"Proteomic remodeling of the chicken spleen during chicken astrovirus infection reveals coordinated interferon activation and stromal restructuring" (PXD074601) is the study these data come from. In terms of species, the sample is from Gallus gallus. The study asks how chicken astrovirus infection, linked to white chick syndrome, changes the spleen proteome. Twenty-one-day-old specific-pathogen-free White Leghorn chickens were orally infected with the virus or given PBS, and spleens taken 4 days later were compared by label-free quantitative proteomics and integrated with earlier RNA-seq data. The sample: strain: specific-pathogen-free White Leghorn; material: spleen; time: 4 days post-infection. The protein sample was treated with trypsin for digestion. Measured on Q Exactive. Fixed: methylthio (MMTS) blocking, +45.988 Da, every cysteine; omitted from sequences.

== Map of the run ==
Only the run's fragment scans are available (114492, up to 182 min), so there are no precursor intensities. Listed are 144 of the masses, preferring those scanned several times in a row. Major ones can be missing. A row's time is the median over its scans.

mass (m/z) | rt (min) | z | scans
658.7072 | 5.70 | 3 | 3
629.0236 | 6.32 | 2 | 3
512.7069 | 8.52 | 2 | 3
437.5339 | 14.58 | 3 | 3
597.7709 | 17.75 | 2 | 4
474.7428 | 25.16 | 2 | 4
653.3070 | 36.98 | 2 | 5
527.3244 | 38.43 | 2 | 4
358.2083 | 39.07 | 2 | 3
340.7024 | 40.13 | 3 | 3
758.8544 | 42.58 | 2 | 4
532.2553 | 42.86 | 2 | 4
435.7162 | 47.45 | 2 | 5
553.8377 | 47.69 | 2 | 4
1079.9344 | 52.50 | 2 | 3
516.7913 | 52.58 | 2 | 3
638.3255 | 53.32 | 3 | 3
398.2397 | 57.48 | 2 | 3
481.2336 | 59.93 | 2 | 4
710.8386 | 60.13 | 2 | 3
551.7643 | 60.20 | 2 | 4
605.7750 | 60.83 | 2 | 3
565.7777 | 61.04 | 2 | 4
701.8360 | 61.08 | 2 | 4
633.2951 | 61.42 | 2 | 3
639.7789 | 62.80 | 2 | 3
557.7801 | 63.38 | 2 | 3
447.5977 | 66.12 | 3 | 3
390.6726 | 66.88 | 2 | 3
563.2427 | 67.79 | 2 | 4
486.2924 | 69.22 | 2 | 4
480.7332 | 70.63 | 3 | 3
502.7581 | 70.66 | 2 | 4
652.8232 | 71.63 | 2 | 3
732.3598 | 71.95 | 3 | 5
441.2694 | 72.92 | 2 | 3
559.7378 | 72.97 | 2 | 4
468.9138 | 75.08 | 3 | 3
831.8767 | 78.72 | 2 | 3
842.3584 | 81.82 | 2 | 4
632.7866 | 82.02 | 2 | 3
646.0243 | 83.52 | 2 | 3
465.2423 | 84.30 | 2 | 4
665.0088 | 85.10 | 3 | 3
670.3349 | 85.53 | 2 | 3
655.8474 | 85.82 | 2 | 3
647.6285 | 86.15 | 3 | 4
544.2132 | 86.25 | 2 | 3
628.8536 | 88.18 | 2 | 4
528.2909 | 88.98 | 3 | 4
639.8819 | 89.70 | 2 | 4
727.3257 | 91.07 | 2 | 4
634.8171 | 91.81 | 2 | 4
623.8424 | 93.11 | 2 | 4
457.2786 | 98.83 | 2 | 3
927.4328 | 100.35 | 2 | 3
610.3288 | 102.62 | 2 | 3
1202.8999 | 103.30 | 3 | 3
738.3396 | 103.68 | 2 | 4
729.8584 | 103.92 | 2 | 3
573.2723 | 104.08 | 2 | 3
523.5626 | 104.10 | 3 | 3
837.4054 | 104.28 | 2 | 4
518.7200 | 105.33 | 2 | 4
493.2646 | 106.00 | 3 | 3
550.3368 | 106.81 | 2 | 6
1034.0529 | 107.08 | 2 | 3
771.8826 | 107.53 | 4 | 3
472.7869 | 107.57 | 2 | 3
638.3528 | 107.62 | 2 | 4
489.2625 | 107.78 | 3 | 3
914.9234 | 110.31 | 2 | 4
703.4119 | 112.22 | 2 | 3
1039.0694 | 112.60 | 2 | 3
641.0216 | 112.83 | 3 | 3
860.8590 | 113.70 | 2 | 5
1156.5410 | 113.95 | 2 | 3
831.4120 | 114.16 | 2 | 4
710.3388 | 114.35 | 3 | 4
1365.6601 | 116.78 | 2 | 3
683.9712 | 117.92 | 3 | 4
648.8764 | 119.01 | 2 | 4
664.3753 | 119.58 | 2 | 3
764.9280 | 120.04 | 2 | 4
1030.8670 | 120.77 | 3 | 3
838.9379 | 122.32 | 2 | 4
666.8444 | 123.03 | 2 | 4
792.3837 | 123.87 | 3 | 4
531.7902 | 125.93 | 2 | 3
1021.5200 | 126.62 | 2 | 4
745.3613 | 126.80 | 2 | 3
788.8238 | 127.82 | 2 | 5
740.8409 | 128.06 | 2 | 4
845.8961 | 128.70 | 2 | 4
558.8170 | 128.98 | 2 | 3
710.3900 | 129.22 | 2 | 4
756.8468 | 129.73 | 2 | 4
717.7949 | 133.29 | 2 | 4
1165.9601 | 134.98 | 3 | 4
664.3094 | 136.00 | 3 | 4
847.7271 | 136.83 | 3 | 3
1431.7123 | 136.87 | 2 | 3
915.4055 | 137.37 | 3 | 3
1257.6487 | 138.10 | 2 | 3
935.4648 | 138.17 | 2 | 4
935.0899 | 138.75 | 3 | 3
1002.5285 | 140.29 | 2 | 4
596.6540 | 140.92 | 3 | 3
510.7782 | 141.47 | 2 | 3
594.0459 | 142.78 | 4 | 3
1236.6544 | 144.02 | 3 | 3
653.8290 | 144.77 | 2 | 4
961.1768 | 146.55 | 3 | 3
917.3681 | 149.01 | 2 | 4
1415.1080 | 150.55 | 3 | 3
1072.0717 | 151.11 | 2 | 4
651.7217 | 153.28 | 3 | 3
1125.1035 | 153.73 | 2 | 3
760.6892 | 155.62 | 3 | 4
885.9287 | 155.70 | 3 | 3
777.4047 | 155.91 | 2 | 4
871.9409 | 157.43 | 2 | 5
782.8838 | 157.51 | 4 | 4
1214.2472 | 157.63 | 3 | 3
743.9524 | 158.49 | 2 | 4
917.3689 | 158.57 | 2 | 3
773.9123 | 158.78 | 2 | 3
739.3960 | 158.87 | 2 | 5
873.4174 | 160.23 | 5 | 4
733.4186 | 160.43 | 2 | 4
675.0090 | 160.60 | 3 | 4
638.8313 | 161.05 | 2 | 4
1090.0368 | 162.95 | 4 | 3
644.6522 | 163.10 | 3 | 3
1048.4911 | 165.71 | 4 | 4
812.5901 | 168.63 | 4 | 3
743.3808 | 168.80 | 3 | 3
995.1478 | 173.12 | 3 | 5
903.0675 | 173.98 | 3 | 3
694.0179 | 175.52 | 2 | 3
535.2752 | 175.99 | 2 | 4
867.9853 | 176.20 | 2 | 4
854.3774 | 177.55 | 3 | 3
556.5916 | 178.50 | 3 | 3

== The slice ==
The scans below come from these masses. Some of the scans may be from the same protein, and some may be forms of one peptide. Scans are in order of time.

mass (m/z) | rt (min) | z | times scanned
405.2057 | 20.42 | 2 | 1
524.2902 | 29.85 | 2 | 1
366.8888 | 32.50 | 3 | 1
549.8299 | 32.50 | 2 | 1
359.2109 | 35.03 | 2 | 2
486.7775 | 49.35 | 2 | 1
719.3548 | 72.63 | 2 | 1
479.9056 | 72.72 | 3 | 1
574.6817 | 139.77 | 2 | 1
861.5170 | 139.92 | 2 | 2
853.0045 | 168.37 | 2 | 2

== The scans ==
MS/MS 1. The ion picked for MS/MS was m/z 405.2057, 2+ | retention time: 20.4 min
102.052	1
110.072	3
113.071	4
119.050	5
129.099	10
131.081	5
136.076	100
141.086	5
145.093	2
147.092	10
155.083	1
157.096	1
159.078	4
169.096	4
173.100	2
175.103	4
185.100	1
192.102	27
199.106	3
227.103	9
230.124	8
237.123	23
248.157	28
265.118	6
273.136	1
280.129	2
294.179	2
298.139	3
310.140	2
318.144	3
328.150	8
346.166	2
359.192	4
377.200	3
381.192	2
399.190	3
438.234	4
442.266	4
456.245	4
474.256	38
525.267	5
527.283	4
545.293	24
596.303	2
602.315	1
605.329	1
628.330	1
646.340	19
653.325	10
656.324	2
Peak assignments: {"136.076": "immonium Y", "474.256": "y4", "248.157": "y2", "545.293": "y5", "237.123": "a2", "646.340": "y6", "227.103": "int(PE)", "328.150": "int(PET)", "265.118": "b2", "359.192": "y3-H2O", "456.245": "y4-H2O", "527.283": "y5-H2O", "169.096": "int(AP)", "399.190": "int(TAPE)", "199.106": "int(PE-CO)", "298.139": "int(APE)", "377.200": "y3", "318.144": "b3-H2O", "310.140": "int(PET-H2O)", "280.129": "int(APE-H2O)", "628.330": "y6-H2O"}
Putative IDs:
- YTAPETK | high
Protein: 60S ribosomal protein L6 (Q8UWG7)

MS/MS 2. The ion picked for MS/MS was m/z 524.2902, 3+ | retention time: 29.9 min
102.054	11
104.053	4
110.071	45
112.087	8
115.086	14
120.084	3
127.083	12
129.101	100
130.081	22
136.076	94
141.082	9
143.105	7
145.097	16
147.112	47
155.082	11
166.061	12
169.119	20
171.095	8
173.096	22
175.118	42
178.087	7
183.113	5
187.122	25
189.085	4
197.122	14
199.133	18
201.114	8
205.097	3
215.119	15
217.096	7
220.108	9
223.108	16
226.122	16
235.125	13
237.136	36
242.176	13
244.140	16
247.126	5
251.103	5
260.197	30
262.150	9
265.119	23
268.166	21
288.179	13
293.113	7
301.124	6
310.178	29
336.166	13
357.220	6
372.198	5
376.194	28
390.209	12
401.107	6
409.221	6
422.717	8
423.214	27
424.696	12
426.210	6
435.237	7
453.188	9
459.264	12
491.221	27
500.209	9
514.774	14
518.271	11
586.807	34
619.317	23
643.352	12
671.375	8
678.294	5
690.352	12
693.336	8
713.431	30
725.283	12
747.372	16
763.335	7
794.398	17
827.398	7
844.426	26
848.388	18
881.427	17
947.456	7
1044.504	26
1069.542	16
Peak assignments: {"175.118": "y1", "586.807": "y12++", "376.194": "y4", "491.221": "y5", "1044.504": "y11", "619.317": "y6", "268.166": "b3-H2O", "848.388": "y9", "244.140": "y2-H2O", "145.097": "a2", "643.352": "y13++", "690.352": "b15-NH3++", "424.696": "y9++", "155.082": "b2-H2O", "262.150": "y2", "112.087": "immonium R-NH3", "947.456": "y10"}
Putative IDs:
- ATIIKPVGGDKN(+0.98)GGSR | high
Protein: 60S ribosomal protein L6 (Q8UWG7)

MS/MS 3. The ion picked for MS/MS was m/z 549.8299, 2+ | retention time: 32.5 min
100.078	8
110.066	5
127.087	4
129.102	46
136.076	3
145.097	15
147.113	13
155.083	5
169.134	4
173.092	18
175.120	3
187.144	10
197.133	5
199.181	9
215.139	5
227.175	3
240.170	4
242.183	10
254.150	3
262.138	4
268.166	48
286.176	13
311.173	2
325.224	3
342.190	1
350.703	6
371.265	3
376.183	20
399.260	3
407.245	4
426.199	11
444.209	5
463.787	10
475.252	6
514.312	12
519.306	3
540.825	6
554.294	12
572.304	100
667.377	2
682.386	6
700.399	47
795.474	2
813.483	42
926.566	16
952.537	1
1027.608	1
Against scan 2, the neutral mass is about 472.20 Da lighter. Moved by the same mass, divided by the ion's charge: scan 2's y6 to 147.113 (y1 here), y9 to 376.183 (y4 here), y10 to 475.252 (y5 here), y11 to 572.304 (y6 here), y12++ to 350.703 (y7++ here).
Peak assignments: {"572.304": "y6", "268.166": "b3-H2O", "700.399": "y7", "129.102": "y1-H2O", "813.483": "y8", "376.183": "y4", "173.092": "b2", "926.566": "y9", "145.097": "a2", "286.176": "b3", "147.113": "y1", "514.312": "y10++", "554.294": "y6-H2O", "426.199": "int(PVGGD)", "187.144": "int(TI-CO)", "463.787": "y9++", "199.181": "int(II-CO)", "350.703": "y7++", "682.386": "y7-H2O", "540.825": "p-H2O++", "475.252": "y5", "215.139": "int(TI)", "155.083": "b2-H2O", "262.138": "y2", "407.245": "y8++", "227.175": "int(II)", "399.260": "b4", "371.265": "a4", "254.150": "int(PVG)", "325.224": "int(KPV)", "795.474": "y8-H2O", "311.173": "int(PVGG)", "1027.608": "y10", "342.190": "y7-NH3++"}
Putative IDs:
- ATIIKPVGGDK | high
Protein: 60S ribosomal protein L6 (Q8UWG7)

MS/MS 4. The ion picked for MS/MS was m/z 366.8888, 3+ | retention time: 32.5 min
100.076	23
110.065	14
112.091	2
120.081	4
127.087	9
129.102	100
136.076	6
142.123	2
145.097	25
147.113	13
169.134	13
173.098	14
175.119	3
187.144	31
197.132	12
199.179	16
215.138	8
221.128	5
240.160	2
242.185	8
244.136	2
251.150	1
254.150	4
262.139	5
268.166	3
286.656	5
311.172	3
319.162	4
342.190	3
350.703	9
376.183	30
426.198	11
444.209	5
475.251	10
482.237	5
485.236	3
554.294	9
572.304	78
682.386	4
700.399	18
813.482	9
The same neutral mass as scan 3, in a different charge state and at about the same time. Recurring here: scan 3's y1, y2, y4, y5, y6, y7, y7++ and y8.
Peak assignments: {"129.102": "y1-H2O", "572.304": "y6", "187.144": "int(TI-CO)", "376.183": "y4", "145.097": "a2", "700.399": "y7", "147.113": "y1", "426.198": "int(PVGGD)", "475.251": "y5", "350.703": "y7++", "554.294": "y6-H2O", "813.482": "y8", "215.138": "int(TI)", "242.185": "int(IK)", "286.656": "y6++", "262.139": "y2", "682.386": "y7-H2O", "319.162": "y3", "254.150": "int(PVG)", "268.166": "b3-H2O", "311.172": "int(PVGG)", "342.190": "y7-NH3++"}
Putative IDs:
- ATIIKPVGGDK | high
Protein: 60S ribosomal protein L6 (Q8UWG7)

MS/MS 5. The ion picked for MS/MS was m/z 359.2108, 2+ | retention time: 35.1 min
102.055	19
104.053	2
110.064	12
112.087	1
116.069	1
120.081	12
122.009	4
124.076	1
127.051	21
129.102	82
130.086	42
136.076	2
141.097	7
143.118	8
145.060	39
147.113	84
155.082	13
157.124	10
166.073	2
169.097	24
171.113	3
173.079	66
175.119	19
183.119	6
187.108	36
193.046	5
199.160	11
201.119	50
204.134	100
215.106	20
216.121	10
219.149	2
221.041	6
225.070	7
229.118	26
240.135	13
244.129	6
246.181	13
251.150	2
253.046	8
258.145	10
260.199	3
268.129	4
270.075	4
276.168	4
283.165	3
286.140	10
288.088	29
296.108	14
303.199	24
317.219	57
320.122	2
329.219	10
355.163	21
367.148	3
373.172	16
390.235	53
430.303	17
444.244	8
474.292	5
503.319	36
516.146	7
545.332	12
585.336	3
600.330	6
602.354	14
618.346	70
Peak assignments: {"147.113": "y1", "129.102": "y1-H2O", "618.346": "y6", "390.235": "y4", "130.086": "y1-NH3", "503.319": "y5", "187.108": "a2", "373.172": "int(DISG)", "246.181": "y2", "240.135": "int(ISG-H2O)", "258.145": "int(ISG)", "244.129": "int(SGV)", "600.330": "y6-H2O"}
Putative IDs:
- VDISGVK | high
Protein: 60S ribosomal protein L6 (Q8UWG7)

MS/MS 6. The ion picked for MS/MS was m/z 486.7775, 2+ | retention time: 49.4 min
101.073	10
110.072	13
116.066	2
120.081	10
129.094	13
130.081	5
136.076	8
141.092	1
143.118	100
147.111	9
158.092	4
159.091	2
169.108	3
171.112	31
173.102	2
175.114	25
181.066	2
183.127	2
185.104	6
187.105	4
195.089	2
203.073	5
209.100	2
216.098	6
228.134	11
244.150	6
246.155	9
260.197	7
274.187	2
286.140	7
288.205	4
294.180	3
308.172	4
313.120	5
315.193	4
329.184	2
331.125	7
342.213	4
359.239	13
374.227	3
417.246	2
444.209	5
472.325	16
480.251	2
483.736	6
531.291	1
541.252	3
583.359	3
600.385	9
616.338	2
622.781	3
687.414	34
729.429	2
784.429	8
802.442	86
Peak assignments: {"143.118": "a2", "802.442": "y7", "687.414": "y6", "171.112": "b2", "472.325": "y4", "359.239": "y3", "246.155": "y2", "600.385": "y5", "784.429": "y7-H2O", "331.125": "int(DSQ)", "286.140": "b3", "216.098": "int(SQ)", "444.209": "int(DSQI)", "158.092": "y1-NH3", "342.213": "y3-NH3", "583.359": "y5-NH3", "329.184": "int(SQI)"}
Putative IDs:
- AVDSQILAR | high
Protein: 60S ribosomal protein L6 (Q8UWG7)

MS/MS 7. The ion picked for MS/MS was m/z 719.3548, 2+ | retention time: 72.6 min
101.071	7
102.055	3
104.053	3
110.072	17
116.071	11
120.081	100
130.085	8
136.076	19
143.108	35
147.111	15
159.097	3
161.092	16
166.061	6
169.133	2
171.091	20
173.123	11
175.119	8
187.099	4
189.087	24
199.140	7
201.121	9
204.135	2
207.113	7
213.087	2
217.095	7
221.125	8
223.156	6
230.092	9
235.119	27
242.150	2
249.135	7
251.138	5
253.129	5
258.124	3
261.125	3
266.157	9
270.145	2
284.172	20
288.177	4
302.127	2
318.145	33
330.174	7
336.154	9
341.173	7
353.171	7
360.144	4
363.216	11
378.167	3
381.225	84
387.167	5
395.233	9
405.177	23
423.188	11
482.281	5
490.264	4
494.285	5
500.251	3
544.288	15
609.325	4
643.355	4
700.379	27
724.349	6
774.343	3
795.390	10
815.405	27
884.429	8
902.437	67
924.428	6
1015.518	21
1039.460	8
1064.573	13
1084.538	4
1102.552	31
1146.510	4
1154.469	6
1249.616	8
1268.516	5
Peak assignments: {"120.081": "immonium F", "381.225": "y3", "902.437": "y8", "318.145": "b3-H2O", "1102.552": "y10", "815.405": "y7", "235.119": "int(PH)", "700.379": "y6", "189.087": "b2", "405.177": "b4-H2O", "1015.518": "y9", "284.172": "y2", "136.076": "immonium Y", "110.072": "immonium H", "161.092": "a2", "147.111": "y1", "544.288": "y4", "423.188": "b4", "363.216": "y3-H2O", "201.121": "int(SL)", "336.154": "b3", "1249.616": "y11", "884.429": "y8-H2O", "130.085": "y1-NH3", "1084.538": "y10-H2O", "643.355": "y5", "261.125": "int(YP)"}
Putative IDs:
- STFSLSN(+0.98)GVYPHK | high
Protein: 60S ribosomal protein L6 (Q8UWG7)

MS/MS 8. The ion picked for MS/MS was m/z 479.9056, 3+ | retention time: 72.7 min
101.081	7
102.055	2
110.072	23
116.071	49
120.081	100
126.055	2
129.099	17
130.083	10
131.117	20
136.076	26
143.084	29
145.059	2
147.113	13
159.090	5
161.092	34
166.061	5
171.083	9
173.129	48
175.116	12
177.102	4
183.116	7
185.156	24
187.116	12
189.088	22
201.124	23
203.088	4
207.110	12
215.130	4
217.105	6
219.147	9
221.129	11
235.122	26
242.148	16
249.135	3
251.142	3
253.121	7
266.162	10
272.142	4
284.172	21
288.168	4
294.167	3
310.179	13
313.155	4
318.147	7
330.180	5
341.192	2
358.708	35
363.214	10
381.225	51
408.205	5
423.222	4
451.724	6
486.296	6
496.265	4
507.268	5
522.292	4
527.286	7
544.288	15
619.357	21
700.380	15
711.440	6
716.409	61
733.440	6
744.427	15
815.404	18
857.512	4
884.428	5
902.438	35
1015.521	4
The same neutral mass as scan 7, at another charge and at about the same time. Shared peaks include that scan's y1, y2, y3, y4, y6, y7, y8 and y9.
Peak assignments: {"120.081": "immonium F", "381.225": "y3", "902.438": "y8", "161.092": "a2", "136.076": "immonium Y", "110.072": "immonium H", "189.088": "b2", "284.172": "y2", "815.404": "y7", "700.380": "y6", "544.288": "y4", "147.113": "y1", "363.214": "y3-H2O", "266.162": "y2-H2O", "318.147": "b3-H2O", "451.724": "y8++", "408.205": "y7++", "884.428": "y8-H2O", "1015.521": "y9"}
Putative IDs:
- STFSLSN(+0.98)GVYPHK | high
Protein: 60S ribosomal protein L6 (Q8UWG7)

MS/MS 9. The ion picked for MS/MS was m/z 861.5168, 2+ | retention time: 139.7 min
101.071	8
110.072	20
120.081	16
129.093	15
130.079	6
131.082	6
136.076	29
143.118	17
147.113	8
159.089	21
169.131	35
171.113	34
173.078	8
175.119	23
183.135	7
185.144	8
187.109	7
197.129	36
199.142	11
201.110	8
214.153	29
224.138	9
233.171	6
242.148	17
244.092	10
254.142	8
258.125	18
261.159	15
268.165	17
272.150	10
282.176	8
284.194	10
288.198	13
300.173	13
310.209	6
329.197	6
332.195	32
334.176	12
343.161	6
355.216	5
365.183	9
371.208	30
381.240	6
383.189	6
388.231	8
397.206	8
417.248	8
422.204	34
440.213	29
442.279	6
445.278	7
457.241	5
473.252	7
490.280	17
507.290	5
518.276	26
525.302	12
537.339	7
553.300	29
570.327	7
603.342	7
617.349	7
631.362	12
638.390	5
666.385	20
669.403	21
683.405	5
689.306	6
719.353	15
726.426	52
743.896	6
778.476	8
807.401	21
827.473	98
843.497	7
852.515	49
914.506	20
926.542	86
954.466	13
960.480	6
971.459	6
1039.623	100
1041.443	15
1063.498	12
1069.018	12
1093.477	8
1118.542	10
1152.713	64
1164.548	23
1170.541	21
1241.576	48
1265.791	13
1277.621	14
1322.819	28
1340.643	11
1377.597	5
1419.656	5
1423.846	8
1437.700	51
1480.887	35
Peak assignments: {"1039.623": "y10", "827.473": "y8", "926.542": "y9", "1152.713": "y11", "726.426": "y7", "852.515": "p-H2O++", "1480.887": "y15", "171.113": "int(LG)", "371.208": "y3-NH3", "440.213": "b5-NH3", "553.300": "b6-NH3", "214.153": "a2", "1322.819": "y13", "175.119": "y1", "669.403": "y6", "666.385": "b7-NH3", "242.148": "b2", "268.165": "int(GPL)", "143.118": "int(LG-CO)", "1265.791": "y12", "224.138": "b2-H2O", "101.071": "a1", "1423.846": "y14", "388.231": "y3", "778.476": "b8-H2O", "570.327": "b6", "383.189": "b4-NH3", "683.405": "b7", "457.241": "b5"}
Putative IDs:
- QLGTGLLLVTGPLAVNR | high
Protein: 60S ribosomal protein L6 (Q8UWG7)

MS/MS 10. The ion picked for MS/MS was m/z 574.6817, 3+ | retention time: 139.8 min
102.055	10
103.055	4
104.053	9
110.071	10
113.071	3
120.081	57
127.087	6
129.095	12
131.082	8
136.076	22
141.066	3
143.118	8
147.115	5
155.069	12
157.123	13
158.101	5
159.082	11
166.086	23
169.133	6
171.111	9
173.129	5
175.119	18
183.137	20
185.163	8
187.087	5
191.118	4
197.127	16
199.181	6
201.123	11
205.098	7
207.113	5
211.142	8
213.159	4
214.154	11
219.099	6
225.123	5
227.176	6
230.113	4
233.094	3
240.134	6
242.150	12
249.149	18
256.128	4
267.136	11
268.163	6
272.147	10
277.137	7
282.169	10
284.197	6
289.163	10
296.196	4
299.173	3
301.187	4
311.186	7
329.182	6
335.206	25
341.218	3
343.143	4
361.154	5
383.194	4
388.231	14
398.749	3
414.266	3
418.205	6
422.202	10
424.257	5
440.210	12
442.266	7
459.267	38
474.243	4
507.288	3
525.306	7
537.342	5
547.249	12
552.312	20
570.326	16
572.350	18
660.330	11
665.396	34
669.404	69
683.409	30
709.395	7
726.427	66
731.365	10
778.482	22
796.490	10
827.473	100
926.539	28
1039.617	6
Same neutral mass as scan 9, in a different charge state and at about the same time. Recurring here: that scan's b7, y1, y3, y6, y7, y8, y9 and y10.
Peak assignments: {"827.473": "y8", "669.404": "y6", "726.427": "y7", "459.267": "y4", "665.396": "b7-H2O", "683.409": "b7", "926.539": "y9", "335.206": "y6++", "778.482": "b8-H2O", "552.312": "b6-H2O", "572.350": "y5", "175.119": "y1", "570.326": "b6", "388.231": "y3", "440.210": "b5-NH3", "242.150": "b2", "214.154": "a2", "201.123": "int(VT)", "796.490": "b8", "289.163": "y2", "709.395": "y7-NH3", "227.176": "int(LL)", "1039.617": "y10", "199.181": "int(LL-CO)", "284.197": "int(GLL)", "329.182": "int(LGTG)", "225.123": "b2-NH3", "173.129": "int(VT-CO)", "383.194": "b4-NH3", "213.159": "int(LV)", "256.128": "int(TGP)", "299.173": "b3"}
Putative IDs:
- QLGTGLLLVTGPLAVNR | high
Protein: 60S ribosomal protein L6 (Q8UWG7)

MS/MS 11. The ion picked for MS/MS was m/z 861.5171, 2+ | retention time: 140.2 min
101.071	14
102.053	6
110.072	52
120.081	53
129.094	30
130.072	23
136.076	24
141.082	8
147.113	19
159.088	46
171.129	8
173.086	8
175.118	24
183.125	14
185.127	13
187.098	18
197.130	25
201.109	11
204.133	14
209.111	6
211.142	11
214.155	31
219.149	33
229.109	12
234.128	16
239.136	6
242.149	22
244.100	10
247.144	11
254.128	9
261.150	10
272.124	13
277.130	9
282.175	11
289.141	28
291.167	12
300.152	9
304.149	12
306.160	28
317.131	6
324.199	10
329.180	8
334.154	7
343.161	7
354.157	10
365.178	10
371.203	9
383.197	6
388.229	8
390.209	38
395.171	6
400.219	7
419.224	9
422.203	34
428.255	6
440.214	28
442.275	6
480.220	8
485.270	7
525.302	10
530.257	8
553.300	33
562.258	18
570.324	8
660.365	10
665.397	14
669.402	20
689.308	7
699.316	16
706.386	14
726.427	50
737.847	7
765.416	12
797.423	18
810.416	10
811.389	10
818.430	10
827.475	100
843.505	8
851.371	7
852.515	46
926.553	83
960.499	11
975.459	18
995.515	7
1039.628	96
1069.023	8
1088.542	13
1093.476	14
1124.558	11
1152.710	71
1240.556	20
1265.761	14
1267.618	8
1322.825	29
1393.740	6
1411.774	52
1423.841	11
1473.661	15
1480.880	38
The same precursor as scan 9. Shared peaks include that scan's y7, y8, y9, y10, y11, y13, y14 and y15.
Peak assignments: {"827.475": "y8", "1039.628": "y10", "926.553": "y9", "1152.710": "y11", "726.427": "y7", "852.515": "p-H2O++", "1480.880": "y15", "553.300": "b6-NH3", "214.155": "a2", "1322.825": "y13", "440.214": "b5-NH3", "175.118": "y1", "242.149": "b2", "669.402": "y6", "101.071": "a1", "665.397": "b7-H2O", "1423.841": "y14", "371.203": "y3-NH3", "570.324": "b6", "329.180": "int(LGTG)", "388.229": "y3", "400.219": "b4", "383.197": "b4-NH3"}
Putative IDs:
- QLGTGLLLVTGPLAVNR | high
Protein: 60S ribosomal protein L6 (Q8UWG7)

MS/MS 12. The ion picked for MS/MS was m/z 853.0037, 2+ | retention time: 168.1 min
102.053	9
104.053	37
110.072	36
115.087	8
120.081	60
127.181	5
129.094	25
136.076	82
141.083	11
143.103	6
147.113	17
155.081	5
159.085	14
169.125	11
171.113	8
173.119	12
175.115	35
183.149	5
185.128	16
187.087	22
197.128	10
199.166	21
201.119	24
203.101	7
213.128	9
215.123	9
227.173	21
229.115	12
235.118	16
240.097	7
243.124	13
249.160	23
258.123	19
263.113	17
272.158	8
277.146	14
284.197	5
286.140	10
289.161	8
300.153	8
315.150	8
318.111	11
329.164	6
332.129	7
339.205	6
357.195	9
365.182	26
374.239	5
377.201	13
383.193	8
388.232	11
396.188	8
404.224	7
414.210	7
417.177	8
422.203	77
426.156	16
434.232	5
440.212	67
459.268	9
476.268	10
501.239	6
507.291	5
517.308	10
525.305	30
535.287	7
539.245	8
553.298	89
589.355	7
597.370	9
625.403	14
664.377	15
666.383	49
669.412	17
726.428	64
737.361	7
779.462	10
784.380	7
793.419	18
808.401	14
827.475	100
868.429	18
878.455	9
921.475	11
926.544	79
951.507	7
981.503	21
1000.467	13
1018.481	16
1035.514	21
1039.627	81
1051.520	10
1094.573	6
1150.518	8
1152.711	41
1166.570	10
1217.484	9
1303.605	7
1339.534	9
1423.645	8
Compared with scan 9, this peptide measures about 17.03 Da lighter. Recurring here: scan 9's y3, y6, y7, y8, y9, y10 and y11. Shifted by that mass: that scan's b5 to 440.212, b6 to 553.298, b7 to 666.383.
Peak assignments: {"827.475": "y8", "553.298": "b6", "1039.627": "y10", "926.544": "y9", "422.203": "b5-H2O", "440.212": "b5", "726.428": "y7", "666.383": "b7", "1152.711": "y11", "525.305": "a6", "365.182": "b4-H2O", "669.412": "y6", "185.128": "int(LA)", "388.232": "y3", "197.128": "a2", "779.462": "b8", "459.268": "y4", "272.158": "int(LGT)", "171.113": "int(LG)", "383.193": "b4", "289.161": "y2", "535.287": "b6-H2O", "339.205": "int(GPLA)", "155.081": "int(GP)", "284.197": "int(GLL)"}
Putative IDs:
- (-17.03)-QLGTGLLLVTGPLAVNR | high
Protein: 60S ribosomal protein L6 (Q8UWG7)

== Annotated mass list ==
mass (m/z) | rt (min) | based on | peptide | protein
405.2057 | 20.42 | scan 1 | YTAPETK | 60S ribosomal protein L6 (Q8UWG7)
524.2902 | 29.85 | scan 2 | ATIIKPVGGDKN(+0.98)GGSR | 60S ribosomal protein L6 (Q8UWG7)
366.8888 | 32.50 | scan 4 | ATIIKPVGGDK | 60S ribosomal protein L6 (Q8UWG7)
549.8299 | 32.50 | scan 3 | ATIIKPVGGDK | 60S ribosomal protein L6 (Q8UWG7)
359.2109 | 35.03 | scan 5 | VDISGVK | 60S ribosomal protein L6 (Q8UWG7)
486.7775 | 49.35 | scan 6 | AVDSQILAR | 60S ribosomal protein L6 (Q8UWG7)
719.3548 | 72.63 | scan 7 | STFSLSN(+0.98)GVYPHK | 60S ribosomal protein L6 (Q8UWG7)
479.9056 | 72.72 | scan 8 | STFSLSN(+0.98)GVYPHK | 60S ribosomal protein L6 (Q8UWG7)
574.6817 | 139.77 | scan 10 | QLGTGLLLVTGPLAVNR | 60S ribosomal protein L6 (Q8UWG7)
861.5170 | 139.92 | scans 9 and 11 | QLGTGLLLVTGPLAVNR | 60S ribosomal protein L6 (Q8UWG7)
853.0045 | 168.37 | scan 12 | (-17.03)-QLGTGLLLVTGPLAVNR | 60S ribosomal protein L6 (Q8UWG7)

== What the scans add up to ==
- Scans 1, 2, 3, 4, 5, 6, 7, 8, 9, 10, 11 and 12: 7 peptides of 60S ribosomal protein L6 (Q8UWG7). These scans cover residues 83-89, 100-115, 177-193, 211-217, 262-270 and 283-295 of its 298 residues.